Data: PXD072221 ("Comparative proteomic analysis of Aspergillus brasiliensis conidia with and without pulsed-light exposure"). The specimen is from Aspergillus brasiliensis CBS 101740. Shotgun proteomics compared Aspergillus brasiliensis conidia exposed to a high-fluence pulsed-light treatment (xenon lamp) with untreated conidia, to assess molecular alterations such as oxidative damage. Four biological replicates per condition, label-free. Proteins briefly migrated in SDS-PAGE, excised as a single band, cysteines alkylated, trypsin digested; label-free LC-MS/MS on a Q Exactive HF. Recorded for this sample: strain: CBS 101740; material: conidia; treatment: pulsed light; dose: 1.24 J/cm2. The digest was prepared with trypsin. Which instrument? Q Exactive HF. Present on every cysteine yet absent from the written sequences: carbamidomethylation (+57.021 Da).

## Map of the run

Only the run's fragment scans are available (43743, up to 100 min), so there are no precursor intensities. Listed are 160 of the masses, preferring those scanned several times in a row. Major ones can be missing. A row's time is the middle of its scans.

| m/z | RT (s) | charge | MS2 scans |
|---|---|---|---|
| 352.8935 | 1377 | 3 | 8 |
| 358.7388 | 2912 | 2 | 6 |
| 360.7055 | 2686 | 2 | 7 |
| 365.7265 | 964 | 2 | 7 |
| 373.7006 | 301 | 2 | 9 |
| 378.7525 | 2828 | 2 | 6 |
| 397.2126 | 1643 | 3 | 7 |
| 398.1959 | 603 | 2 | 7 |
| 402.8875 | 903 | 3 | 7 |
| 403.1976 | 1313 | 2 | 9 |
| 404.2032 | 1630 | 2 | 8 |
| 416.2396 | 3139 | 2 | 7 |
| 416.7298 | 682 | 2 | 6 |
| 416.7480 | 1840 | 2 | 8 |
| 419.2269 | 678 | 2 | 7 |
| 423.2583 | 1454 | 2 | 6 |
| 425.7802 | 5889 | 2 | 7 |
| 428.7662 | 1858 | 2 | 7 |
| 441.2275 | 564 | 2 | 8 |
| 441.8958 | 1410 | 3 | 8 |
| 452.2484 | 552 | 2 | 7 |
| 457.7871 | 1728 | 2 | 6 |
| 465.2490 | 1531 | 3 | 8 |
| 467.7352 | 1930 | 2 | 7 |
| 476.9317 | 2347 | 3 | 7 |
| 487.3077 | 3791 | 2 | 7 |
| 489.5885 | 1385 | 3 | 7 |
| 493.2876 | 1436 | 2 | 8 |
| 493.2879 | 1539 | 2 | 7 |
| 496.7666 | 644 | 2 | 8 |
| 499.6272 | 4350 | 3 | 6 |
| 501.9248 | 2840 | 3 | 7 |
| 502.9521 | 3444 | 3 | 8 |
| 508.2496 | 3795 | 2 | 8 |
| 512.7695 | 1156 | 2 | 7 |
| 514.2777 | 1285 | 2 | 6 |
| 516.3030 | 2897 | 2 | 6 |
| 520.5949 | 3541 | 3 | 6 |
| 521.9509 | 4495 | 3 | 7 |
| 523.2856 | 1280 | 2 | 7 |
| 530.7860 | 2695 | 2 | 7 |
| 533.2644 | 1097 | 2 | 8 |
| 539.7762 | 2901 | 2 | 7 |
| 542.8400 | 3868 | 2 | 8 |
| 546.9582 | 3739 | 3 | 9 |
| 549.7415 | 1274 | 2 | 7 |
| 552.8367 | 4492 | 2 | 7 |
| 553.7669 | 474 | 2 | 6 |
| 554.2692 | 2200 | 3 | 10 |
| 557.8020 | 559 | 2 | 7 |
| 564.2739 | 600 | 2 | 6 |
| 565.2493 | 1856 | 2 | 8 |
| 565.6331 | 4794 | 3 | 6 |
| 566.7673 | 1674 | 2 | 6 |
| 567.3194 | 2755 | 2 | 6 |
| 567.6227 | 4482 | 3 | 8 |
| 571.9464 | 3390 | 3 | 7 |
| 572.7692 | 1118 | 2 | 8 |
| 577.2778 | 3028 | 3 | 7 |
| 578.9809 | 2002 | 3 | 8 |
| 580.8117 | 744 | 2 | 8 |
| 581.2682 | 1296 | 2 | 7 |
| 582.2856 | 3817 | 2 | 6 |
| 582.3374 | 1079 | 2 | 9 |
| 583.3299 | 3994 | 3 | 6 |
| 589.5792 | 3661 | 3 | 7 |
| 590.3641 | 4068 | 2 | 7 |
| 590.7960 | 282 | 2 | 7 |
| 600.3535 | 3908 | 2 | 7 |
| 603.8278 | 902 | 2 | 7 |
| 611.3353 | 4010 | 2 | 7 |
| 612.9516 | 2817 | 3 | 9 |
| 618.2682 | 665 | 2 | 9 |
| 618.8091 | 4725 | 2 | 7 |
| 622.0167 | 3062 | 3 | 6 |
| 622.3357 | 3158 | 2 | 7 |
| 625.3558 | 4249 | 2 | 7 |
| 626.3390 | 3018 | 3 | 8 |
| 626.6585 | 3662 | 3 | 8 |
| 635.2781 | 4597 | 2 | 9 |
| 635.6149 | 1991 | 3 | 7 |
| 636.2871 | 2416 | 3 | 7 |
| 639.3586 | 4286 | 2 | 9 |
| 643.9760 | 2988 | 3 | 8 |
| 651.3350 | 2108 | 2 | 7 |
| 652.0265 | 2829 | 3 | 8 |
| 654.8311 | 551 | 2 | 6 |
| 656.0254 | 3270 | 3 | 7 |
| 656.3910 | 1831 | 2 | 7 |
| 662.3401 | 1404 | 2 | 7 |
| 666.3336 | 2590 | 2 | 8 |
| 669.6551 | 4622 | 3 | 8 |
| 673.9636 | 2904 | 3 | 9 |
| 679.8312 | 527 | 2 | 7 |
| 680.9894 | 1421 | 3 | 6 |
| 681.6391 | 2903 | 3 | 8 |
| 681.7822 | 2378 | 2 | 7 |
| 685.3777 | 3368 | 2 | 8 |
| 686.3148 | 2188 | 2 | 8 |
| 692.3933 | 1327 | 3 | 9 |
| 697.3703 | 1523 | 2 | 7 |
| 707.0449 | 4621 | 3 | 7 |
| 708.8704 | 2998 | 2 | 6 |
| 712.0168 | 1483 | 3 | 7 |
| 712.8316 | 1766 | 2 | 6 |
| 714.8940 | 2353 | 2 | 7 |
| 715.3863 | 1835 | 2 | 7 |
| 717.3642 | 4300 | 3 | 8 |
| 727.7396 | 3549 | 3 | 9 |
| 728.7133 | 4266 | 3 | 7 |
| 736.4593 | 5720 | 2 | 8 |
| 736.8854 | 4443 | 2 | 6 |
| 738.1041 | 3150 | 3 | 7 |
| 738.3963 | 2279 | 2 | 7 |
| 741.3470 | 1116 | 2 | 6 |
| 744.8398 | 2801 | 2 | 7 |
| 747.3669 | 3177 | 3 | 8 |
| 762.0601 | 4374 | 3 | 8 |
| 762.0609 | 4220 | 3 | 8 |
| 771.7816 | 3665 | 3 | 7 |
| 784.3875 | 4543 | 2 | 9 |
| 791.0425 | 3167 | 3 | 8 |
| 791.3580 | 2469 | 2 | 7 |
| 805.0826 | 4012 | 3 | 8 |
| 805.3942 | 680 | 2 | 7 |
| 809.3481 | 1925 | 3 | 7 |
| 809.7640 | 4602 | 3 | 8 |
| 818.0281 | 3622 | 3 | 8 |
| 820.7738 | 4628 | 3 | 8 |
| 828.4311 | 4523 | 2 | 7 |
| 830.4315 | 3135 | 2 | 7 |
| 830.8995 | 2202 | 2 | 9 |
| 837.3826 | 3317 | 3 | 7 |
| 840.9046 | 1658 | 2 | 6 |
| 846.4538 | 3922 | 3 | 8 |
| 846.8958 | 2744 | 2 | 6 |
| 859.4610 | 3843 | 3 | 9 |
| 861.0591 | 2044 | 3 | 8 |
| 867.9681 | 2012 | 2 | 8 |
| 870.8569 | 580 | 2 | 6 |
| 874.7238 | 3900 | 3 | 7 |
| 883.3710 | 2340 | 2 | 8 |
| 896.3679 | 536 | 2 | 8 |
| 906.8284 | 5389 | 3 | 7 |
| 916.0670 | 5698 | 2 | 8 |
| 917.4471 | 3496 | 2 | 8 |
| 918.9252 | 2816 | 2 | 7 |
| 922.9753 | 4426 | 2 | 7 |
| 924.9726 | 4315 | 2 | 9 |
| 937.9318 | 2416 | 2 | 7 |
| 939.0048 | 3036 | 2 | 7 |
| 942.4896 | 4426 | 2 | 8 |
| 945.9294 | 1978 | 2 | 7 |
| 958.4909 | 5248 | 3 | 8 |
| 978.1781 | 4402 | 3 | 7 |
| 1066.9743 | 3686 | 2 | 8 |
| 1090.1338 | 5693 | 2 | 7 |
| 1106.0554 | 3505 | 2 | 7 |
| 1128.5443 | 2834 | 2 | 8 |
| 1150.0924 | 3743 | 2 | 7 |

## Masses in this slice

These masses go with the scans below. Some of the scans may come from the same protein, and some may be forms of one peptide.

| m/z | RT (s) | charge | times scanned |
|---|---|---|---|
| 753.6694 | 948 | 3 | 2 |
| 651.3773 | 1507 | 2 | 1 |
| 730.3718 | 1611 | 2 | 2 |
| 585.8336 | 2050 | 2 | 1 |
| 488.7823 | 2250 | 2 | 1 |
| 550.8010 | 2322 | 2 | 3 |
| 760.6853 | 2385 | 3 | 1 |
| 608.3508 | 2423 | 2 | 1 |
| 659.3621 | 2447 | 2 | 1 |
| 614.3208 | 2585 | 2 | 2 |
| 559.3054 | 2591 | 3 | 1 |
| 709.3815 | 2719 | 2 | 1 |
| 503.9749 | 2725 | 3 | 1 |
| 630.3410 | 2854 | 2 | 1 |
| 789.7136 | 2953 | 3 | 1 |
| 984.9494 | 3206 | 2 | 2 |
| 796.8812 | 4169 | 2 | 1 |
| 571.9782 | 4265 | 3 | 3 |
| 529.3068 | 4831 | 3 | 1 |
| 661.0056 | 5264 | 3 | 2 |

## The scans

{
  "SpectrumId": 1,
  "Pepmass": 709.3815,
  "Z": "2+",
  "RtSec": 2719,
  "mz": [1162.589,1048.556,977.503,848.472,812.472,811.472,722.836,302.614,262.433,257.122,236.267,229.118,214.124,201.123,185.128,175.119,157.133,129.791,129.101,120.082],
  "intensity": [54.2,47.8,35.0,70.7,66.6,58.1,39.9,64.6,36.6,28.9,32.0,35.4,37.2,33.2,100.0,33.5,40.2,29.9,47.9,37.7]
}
First choice: ALANAESSVSEVIK
Est. probability: 0.90
Runners-up: nothing close
Assigned peaks: 848.472 -> y8+; 977.503 -> y9+; 1048.556 -> y10+; 1162.589 -> y11+; 185.128 -> b2+; 129.101 -> y1-H2O+; 157.133 -> a2+; 257.122 -> internal ANA

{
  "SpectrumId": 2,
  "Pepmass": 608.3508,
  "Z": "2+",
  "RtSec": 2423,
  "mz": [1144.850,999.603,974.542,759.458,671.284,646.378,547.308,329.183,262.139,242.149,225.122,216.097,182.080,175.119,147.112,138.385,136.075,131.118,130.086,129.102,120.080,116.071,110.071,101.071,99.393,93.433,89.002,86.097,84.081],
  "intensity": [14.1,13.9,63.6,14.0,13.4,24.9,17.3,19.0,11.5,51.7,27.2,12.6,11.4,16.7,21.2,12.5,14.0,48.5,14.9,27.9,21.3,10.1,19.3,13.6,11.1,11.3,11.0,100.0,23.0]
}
First choice: LQSQIVTLADK
Est. probability: 0.99
Runners-up: nothing close
Assigned peaks: 147.112 -> y1+; 262.139 -> y2+; 547.308 -> y5+; 646.378 -> y6+; 759.458 -> y7+; 974.542 -> y9+; 242.149 -> b2+; 329.183 -> b3+; 129.102 -> y1-H2O+; 130.086 -> y1-NH3+; 225.122 -> b2-NH3+; 216.097 -> internal QS; 84.081 -> imm K-NH3; 86.097 -> imm L/I; 101.071 -> imm Q

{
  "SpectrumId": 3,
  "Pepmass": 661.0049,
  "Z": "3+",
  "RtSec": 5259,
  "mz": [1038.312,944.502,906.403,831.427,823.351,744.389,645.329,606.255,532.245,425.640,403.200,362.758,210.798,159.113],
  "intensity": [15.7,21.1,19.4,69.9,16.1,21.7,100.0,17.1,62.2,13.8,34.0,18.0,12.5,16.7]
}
First choice: FAEQEFATLLSVLENNR
Est. probability: 0.90
Runners-up: nothing close
Assigned peaks: 403.200 -> y3+; 532.245 -> y4+; 645.329 -> y5+; 744.389 -> y6+; 831.427 -> y7+; 944.502 -> y8+; 823.351 -> b7+

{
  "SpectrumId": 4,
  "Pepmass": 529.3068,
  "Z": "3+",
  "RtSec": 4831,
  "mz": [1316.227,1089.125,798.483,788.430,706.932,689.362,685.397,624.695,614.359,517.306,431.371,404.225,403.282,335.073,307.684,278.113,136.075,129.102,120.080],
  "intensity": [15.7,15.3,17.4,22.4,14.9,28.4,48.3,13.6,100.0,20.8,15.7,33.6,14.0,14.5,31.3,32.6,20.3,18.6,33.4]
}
First choice: YNIIANVIAPIAASR
Est. probability: 0.99
Runners-up: nothing close
Assigned peaks: 404.225 -> y4+; 517.306 -> y5+; 614.359 -> y6+; 307.684 -> y6++; 685.397 -> y7+; 798.483 -> y8+; 278.113 -> b2+; 689.362 -> b6+; 788.430 -> b7+; 136.075 -> imm Y

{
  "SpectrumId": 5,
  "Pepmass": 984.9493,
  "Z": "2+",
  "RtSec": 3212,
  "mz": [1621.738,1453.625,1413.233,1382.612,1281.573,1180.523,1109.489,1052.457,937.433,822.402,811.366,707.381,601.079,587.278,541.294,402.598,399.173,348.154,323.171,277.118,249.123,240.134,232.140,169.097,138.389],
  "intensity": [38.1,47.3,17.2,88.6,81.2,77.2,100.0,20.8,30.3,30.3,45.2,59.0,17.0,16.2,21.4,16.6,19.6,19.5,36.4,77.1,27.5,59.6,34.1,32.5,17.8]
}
First choice: FEAPAATTAGDDDGFATVGR
Est. probability: 0.99
Runners-up: nothing close
Assigned peaks: 232.140 -> y2+; 707.381 -> y7+; 822.402 -> y8+; 937.433 -> y9+; 1052.457 -> y10+; 1109.489 -> y11+; 1180.523 -> y12+; 1281.573 -> y13+; 1382.612 -> y14+; 1621.738 -> y17+; 811.366 -> y17++; 277.118 -> b2+; 348.154 -> b3+; 587.278 -> b6+; 249.123 -> a2+; 169.097 -> internal AP; 240.134 -> internal APA

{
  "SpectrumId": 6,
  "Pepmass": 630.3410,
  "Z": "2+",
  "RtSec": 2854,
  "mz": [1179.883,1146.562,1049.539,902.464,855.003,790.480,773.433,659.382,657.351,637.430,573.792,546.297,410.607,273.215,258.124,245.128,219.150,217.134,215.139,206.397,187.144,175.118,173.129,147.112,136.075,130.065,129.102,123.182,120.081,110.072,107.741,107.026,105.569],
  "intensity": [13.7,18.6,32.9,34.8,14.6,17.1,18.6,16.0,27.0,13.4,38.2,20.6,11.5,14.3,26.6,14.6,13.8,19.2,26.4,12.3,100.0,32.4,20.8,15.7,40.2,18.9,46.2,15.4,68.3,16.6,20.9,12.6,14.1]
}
First choice: IPFENISGQVR
Est. probability: 0.99
Runners-up: nothing close
Assigned peaks: 175.118 -> y1+; 546.297 -> y5+; 659.382 -> y6+; 773.433 -> y7+; 902.464 -> y8+; 1049.539 -> y9+; 1146.562 -> y10+; 573.792 -> y10++; 120.081 -> imm F

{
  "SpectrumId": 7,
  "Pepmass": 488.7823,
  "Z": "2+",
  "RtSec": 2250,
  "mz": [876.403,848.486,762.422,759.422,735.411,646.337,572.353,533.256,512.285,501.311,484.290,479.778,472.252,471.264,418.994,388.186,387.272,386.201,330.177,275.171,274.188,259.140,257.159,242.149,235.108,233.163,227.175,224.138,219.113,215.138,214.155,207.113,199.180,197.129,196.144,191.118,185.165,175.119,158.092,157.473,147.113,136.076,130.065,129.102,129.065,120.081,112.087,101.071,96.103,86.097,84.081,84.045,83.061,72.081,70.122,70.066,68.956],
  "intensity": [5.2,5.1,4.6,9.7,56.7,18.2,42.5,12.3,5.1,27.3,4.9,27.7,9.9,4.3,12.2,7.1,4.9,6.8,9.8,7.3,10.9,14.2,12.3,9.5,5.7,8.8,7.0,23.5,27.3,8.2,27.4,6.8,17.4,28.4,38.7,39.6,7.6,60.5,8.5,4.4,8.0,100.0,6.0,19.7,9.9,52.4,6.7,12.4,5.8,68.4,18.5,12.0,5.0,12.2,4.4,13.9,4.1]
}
First choice: QLYANLVR
Est. probability: 0.99
Runners-up: nothing close
Assigned peaks: 175.119 -> y1+; 274.188 -> y2+; 387.272 -> y3+; 501.311 -> y4+; 572.353 -> y5+; 735.411 -> y6+; 848.486 -> y7+; 242.149 -> b2+; 158.092 -> y1-NH3+; 257.159 -> y2-NH3+; 484.290 -> y4-NH3+; 224.138 -> b2-H2O+; 388.186 -> b3-NH3+; 101.071 -> a1+; 214.155 -> a2+; 479.778 -> prec-H2O++; 207.113 -> internal YA-CO; 235.108 -> internal YA; 72.081 -> imm V; 84.045 -> imm Q-NH3; 86.097 -> imm L/I; 112.087 -> imm R-NH3; 136.076 -> imm Y

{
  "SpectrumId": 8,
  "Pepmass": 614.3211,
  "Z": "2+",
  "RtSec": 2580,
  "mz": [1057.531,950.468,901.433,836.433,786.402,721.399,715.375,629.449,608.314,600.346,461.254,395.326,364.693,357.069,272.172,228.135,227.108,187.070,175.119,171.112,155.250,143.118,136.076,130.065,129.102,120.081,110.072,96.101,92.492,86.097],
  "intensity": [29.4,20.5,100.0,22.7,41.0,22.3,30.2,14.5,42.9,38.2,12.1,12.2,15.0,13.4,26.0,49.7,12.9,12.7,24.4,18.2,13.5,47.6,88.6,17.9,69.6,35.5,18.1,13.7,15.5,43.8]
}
First choice: GLGVDADSLQPR
Est. probability: 0.99
Runners-up: nothing close
Assigned peaks: 175.119 -> y1+; 272.172 -> y2+; 600.346 -> y5+; 715.375 -> y6+; 786.402 -> y7+; 901.433 -> y8+; 1057.531 -> y10+; 171.112 -> b2+; 228.135 -> b3+; 143.118 -> a2+; 187.070 -> internal DA; 86.097 -> imm L/I

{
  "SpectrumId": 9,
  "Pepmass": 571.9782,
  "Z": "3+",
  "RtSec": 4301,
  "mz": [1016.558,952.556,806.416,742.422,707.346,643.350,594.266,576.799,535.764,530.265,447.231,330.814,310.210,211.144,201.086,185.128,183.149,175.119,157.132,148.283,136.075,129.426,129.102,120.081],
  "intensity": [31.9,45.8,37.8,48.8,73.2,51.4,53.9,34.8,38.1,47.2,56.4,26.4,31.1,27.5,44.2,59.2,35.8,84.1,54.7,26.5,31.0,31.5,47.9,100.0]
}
First choice: ALEAELAPIVIM[Oxidation]ASNR
Est. probability: 0.90
Runners-up: nothing close
Assigned peaks: 175.119 -> y1+; 447.231 -> y4+; 594.266 -> y5+; 707.346 -> y6+; 806.416 -> y7+; 1016.558 -> y9+; 185.128 -> b2+; 530.265 -> y5-CH4SO+; 643.350 -> y6-CH4SO+; 742.422 -> y7-CH4SO+; 952.556 -> y9-CH4SO+; 157.132 -> a2+; 183.149 -> internal PI-CO; 201.086 -> internal EA; 211.144 -> internal PI; 310.210 -> internal PIV

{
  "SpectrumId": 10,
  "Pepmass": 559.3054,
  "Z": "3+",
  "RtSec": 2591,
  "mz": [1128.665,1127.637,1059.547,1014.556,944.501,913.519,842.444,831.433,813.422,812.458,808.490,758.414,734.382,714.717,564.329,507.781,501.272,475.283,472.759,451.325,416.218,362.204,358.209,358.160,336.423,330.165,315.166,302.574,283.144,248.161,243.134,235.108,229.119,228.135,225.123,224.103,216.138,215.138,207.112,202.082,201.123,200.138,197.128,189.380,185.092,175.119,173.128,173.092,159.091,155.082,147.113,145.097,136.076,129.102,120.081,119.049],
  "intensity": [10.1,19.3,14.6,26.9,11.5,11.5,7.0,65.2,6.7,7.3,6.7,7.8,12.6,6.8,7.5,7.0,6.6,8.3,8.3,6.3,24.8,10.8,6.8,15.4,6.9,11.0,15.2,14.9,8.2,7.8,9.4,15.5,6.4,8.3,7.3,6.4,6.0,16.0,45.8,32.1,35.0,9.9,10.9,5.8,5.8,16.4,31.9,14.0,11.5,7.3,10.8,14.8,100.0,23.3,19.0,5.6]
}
First choice: YASNIITTSHLLSQK
Est. probability: 0.99
Runners-up: nothing close
Assigned peaks: 147.113 -> y1+; 362.204 -> y3+; 475.283 -> y4+; 812.458 -> y7+; 913.519 -> y8+; 1014.556 -> y9+; 507.781 -> y9++; 1127.637 -> y10+; 564.329 -> y10++; 235.108 -> b2+; 129.102 -> y1-H2O+; 173.092 -> y3-NH3++; 207.112 -> a2+; 315.166 -> internal SNI; 136.076 -> imm Y

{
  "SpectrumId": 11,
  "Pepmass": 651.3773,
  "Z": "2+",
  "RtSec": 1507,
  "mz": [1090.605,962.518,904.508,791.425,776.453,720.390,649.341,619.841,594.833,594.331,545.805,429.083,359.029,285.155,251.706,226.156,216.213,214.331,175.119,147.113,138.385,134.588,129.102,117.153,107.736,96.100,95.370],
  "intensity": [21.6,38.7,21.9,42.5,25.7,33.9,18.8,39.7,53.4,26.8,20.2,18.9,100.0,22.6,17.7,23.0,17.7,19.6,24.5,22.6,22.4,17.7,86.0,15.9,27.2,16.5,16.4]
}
First choice: GLNLIAAHSHIR
Est. probability: 0.95
Runners-up: nothing close
Assigned peaks: 175.119 -> y1+; 720.390 -> y6+; 791.425 -> y7+; 904.508 -> y8+; 285.155 -> b3+

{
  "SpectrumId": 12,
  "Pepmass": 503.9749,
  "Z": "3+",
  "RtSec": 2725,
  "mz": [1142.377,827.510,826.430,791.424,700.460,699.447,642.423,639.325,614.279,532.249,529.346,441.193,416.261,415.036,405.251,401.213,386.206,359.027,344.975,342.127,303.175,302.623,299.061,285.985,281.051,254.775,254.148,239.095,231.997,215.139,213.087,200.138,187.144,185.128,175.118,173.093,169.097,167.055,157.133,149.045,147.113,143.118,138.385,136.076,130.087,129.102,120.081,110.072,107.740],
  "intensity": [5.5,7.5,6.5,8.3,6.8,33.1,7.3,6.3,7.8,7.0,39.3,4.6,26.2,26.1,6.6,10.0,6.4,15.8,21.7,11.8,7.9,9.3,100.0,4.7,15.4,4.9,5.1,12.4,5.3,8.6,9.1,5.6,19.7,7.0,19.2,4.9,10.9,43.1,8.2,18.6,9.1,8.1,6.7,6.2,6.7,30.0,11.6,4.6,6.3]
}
First choice: QKELLAQGIILQR
Est. probability: 0.99
Runners-up: nothing close
Assigned peaks: 175.118 -> y1+; 303.175 -> y2+; 416.261 -> y3+; 529.346 -> y4+; 642.423 -> y5+; 699.447 -> y6+; 827.510 -> y7+; 386.206 -> b3+; 120.081 -> b2-H2O++

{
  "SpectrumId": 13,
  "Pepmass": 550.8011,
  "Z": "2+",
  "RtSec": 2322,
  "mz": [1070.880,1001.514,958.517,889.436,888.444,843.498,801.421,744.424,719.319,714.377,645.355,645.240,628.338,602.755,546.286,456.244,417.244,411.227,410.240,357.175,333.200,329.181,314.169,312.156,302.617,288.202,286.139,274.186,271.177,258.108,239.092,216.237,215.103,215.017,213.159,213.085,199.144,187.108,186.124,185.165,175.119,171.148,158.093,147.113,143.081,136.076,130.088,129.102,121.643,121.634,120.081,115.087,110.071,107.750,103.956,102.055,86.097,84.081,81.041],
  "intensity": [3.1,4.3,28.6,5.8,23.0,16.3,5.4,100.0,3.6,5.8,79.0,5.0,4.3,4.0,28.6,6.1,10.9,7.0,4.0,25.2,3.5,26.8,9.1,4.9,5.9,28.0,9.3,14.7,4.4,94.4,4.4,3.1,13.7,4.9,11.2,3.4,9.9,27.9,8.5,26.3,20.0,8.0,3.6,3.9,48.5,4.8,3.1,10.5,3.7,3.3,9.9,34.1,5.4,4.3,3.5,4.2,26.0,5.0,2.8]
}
First choice: AADVVVEEIR
Est. probability: 0.99
Runners-up: nothing close
Assigned peaks: 175.119 -> y1+; 288.202 -> y2+; 417.244 -> y3+; 546.286 -> y4+; 645.355 -> y5+; 744.424 -> y6+; 843.498 -> y7+; 958.517 -> y8+; 143.081 -> b2+; 258.108 -> b3+; 357.175 -> b4+; 456.244 -> b5+; 158.093 -> y1-NH3+; 271.177 -> y2-NH3+; 115.087 -> a2+; 329.181 -> a4+; 171.148 -> internal VV-CO; 187.108 -> internal DV-CO; 199.144 -> internal VV; 215.103 -> internal DV; 286.139 -> internal ADV; 314.169 -> internal DVV; 86.097 -> imm L/I; 102.055 -> imm E

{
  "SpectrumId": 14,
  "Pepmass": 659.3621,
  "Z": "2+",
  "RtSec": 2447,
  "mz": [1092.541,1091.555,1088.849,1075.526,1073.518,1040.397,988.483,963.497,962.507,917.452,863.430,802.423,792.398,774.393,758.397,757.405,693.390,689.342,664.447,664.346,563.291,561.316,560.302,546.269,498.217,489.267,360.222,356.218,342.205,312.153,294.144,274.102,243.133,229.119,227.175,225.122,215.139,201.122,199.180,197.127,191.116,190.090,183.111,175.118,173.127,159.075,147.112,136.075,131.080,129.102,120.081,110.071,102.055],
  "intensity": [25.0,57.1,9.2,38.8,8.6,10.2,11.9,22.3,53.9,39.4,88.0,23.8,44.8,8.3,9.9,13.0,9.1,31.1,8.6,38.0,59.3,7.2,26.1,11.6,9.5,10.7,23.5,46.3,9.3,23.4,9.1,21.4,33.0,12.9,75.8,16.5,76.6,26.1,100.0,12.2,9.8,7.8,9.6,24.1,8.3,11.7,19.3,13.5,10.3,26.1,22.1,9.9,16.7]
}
First choice: LLEVAQTPYQR
Est. probability: 0.99
Runners-up: nothing close
Assigned peaks: 175.118 -> y1+; 563.291 -> y4+; 664.346 -> y5+; 792.398 -> y6+; 863.430 -> y7+; 962.507 -> y8+; 1091.555 -> y9+; 546.269 -> y9++; 227.175 -> b2+; 356.218 -> b3+; 774.393 -> y6-H2O+; 1073.518 -> y9-H2O+; 199.180 -> a2+; 201.122 -> internal EV-CO; 229.119 -> internal EV; 102.055 -> imm E; 136.075 -> imm Y
Likely also present: ELSADLEAEGGVK, charge 2, m/z 659.33; its peaks: 147.112 -> y1+; 243.133 -> b2+; 360.222 -> y4+; 489.267 -> y5+; 560.302 -> y6+; 689.342 -> y7+; 917.452 -> y9+; 1075.526 -> y11+

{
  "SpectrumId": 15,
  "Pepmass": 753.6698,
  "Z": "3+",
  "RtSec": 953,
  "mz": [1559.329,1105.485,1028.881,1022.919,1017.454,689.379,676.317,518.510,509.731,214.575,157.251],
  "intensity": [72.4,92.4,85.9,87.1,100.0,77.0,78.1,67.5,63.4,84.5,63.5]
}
First choice: ITNFDDGRADHPEDGQAGSEK
Est. probability: 0.60
Runners-up: nothing close
Assigned peaks: 676.317 -> y7+; 1017.454 -> y10+; 1022.919 -> y19++; 1105.485 -> b10+

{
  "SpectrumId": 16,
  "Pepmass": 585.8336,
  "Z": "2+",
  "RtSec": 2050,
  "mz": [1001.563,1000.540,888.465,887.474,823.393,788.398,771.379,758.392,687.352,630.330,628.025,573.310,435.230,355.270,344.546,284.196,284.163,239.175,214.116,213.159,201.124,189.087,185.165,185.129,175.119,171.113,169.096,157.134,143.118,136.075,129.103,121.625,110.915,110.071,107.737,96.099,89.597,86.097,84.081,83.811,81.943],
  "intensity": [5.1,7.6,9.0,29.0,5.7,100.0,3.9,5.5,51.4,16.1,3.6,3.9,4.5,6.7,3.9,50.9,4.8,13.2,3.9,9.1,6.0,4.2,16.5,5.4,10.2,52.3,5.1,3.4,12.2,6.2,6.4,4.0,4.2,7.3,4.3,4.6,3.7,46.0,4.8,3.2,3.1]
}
First choice: VALVTGGGNGLGR
Est. probability: 0.99
Runners-up: nothing close
Assigned peaks: 175.119 -> y1+; 573.310 -> y6+; 630.330 -> y7+; 687.352 -> y8+; 788.398 -> y9+; 887.474 -> y10+; 171.113 -> b2+; 284.196 -> b3+; 771.379 -> y9-NH3+; 435.230 -> y10-H2O++; 143.118 -> a2+; 157.134 -> internal AL-CO; 185.129 -> internal AL; 185.165 -> internal LV-CO; 201.124 -> internal VT; 213.159 -> internal LV; 86.097 -> imm L/I

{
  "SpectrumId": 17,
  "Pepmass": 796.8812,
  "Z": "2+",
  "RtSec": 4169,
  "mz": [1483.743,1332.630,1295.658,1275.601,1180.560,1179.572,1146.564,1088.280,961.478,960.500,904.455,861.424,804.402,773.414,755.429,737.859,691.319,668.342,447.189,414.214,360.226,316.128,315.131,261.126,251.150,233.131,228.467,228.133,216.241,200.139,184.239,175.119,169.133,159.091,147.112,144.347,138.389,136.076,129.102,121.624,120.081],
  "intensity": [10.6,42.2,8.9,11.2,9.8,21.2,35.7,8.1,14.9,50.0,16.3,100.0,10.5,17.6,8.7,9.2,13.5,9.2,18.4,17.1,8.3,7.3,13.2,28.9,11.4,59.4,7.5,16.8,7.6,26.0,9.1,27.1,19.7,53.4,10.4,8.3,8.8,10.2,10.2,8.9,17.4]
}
First choice: M[Oxidation]LGEWVGLCQLDR
Est. probability: 0.99
Runners-up: nothing close
Assigned peaks: 175.119 -> y1+; 691.319 -> y5+; 804.402 -> y6+; 861.424 -> y7+; 960.500 -> y8+; 1146.564 -> y9+; 1275.601 -> y10+; 1332.630 -> y11+; 261.126 -> b2+; 447.189 -> b4+; 668.342 -> b6-CH4SO+; 233.131 -> a2+; 316.128 -> internal EW; 159.091 -> imm W
Likely also present: NLWFQMGEQVNVK, charge 2, m/z 796.90; its peaks: 147.112 -> y1+; 228.133 -> b2+; 360.226 -> y3+; 414.214 -> b3+; 773.414 -> y7+; 904.455 -> y8+

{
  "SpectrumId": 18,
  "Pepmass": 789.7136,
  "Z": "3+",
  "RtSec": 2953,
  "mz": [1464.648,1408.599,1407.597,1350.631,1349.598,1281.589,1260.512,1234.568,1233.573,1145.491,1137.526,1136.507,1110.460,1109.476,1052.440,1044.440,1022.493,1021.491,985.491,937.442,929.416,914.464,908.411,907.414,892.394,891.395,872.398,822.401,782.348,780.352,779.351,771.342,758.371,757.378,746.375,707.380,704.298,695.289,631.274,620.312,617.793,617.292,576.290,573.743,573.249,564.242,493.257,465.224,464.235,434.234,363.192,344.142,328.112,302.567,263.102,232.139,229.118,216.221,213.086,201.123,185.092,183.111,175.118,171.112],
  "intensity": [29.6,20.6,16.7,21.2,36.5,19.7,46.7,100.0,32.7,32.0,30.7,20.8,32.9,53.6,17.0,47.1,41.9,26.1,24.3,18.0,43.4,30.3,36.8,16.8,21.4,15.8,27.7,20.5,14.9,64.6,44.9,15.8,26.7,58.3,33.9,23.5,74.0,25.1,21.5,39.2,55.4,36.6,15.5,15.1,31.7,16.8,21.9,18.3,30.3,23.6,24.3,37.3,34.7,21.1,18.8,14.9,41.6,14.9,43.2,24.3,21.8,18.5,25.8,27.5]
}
Compared with scan 5, this peptide measures about 398.23 Da heavier. The peaks in common include scan 5's y2+, y7+, y8+, y9+, y10+ and y11+. Shifted by that mass: that scan's b3+ to 746.375 (b6+ here), b6+ to 985.491 (b9+ here).
First choice: IERFEAPAATTAGDDDGFATVGR
Est. probability: 0.90
Runners-up: nothing close
Assigned peaks: 175.118 -> y1+; 232.139 -> y2+; 707.380 -> y7+; 822.401 -> y8+; 937.442 -> y9+; 1052.440 -> y10+; 1109.476 -> y11+; 746.375 -> b6+; 914.464 -> b8+; 985.491 -> b9+; 493.257 -> b9++
Likely also present: IDDPDLQWETSEK, charge 2, m/z 788.36; its peaks: 229.118 -> b2+; 344.142 -> b3+; 464.235 -> y4+; 779.351 -> y6+; 907.414 -> y7+

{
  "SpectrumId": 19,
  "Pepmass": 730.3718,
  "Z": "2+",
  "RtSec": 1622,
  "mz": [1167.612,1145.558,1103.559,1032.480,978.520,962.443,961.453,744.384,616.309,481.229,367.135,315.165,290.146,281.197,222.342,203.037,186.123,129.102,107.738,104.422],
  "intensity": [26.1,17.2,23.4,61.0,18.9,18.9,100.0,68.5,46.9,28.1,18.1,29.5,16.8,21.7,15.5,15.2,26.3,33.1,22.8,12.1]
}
First choice: VNTIAPNAGTNMTR
Est. probability: 0.60
Runners-up: nothing close
Assigned peaks: 961.453 -> y9+; 481.229 -> y9++; 1032.480 -> y10+; 1145.558 -> y11+; 315.165 -> b3+; 186.123 -> a2+

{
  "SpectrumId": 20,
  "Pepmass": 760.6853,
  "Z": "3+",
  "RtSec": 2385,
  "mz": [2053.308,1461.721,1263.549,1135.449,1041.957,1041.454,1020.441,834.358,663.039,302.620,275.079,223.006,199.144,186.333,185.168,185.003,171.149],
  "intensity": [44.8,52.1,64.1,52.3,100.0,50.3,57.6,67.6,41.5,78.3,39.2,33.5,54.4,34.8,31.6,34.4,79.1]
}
First choice: VVNCSCVVVKDWGEESQER
Est. probability: 0.90
Runners-up: nothing close
Assigned peaks: 834.358 -> y7+; 1020.441 -> y8+; 1135.449 -> y9+; 1263.549 -> y10+; 1461.721 -> y12+; 1041.454 -> y17++; 199.144 -> b2+; 171.149 -> a2+; 275.079 -> internal NC; 1041.957 -> y17++ 13C

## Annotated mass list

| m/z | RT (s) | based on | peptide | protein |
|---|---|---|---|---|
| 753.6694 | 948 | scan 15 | ITNFDDGRADHPEDGQAGSEK (uncertain) | Peroxisomal hydratase-dehydrogenase-epimerase (A0A1L9UYQ0), if the peptide is right |
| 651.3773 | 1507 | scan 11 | GLNLIAAHSHIR | RuvB-like helicase (A0A1L9UTQ0) |
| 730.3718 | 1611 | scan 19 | VNTIAPNAGTNMTR (uncertain) | Peroxisomal hydratase-dehydrogenase-epimerase (A0A1L9UYQ0), if the peptide is right |
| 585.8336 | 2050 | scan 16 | VALVTGGGNGLGR | Peroxisomal hydratase-dehydrogenase-epimerase (A0A1L9UYQ0) |
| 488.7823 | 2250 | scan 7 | QLYANLVR | NIP1 |
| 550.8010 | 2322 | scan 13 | AADVVVEEIR | Peroxisomal hydratase-dehydrogenase-epimerase (A0A1L9UYQ0) |
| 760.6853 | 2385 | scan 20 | VVNCSCVVVKDWGEESQER | 40S ribosomal protein S12 (A0A1L9UG09) |
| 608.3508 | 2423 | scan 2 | LQSQIVTLADK | NIP1 |
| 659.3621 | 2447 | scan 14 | LLEVAQTPYQR | NIP1 |
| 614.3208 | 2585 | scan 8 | GLGVDADSLQPR | RuvB-like helicase (A0A1L9UTQ0) |
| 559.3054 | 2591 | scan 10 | YASNIITTSHLLSQK | RuvB-like helicase (A0A1L9UTQ0) |
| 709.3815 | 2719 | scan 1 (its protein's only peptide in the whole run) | ALANAESSVSEVIK | CID domain-containing protein (A0A1L9UGQ3) (rests on one peptide) |
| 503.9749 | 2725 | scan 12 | QKELLAQGIILQR | NIP1 |
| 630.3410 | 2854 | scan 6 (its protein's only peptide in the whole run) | IPFENISGQVR | DUF952 domain-containing protein (A0A1L9UMW0) (rests on one peptide) |
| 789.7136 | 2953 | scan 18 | IERFEAPAATTAGDDDGFATVGR | NIP1 |
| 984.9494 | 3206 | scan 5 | FEAPAATTAGDDDGFATVGR | NIP1 |
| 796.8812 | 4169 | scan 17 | M[Oxidation]LGEWVGLCQLDR | 40S ribosomal protein S12 (A0A1L9UG09) |
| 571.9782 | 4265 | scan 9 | ALEAELAPIVIM[Oxidation]ASNR | RuvB-like helicase (A0A1L9UTQ0) |
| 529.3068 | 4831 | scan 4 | YNIIANVIAPIAASR | Peroxisomal hydratase-dehydrogenase-epimerase (A0A1L9UYQ0) |
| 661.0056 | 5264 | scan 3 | FAEQEFATLLSVLENNR | NIP1 |

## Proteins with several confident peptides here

- Scans 2, 3, 5, 7, 12, 14 and 18: 7 peptides of Eukaryotic translation initiation factor 3 subunit C (NIP1, A0A1L9UYV2). These scans cover residues 215-237, 277-287, 317-333, 399-406, 571-583 and 780-790 of its 864 residues.
- Scans 4, 13 and 16: 3 peptides of Peroxisomal hydratase-dehydrogenase-epimerase (ASPBRDRAFT_36029, A0A1L9UYQ0). These scans cover residues 53-62, 184-198 and 315-327 of its 901 residues. Scans 15 and 19 may belong here too.
- Scans 8, 9, 10 and 11: 4 peptides of RuvB-like helicase (ASPBRDRAFT_193598, A0A1L9UTQ0). These scans cover residues 16-39, 313-328 and 399-413 of its 469 residues.
- Scans 17 and 20: 2 peptides of 40S ribosomal protein S12 (ASPBRDRAFT_197296, A0A1L9UG09). These scans cover residues 1395-1407 and 1414-1432 of its 1443 residues.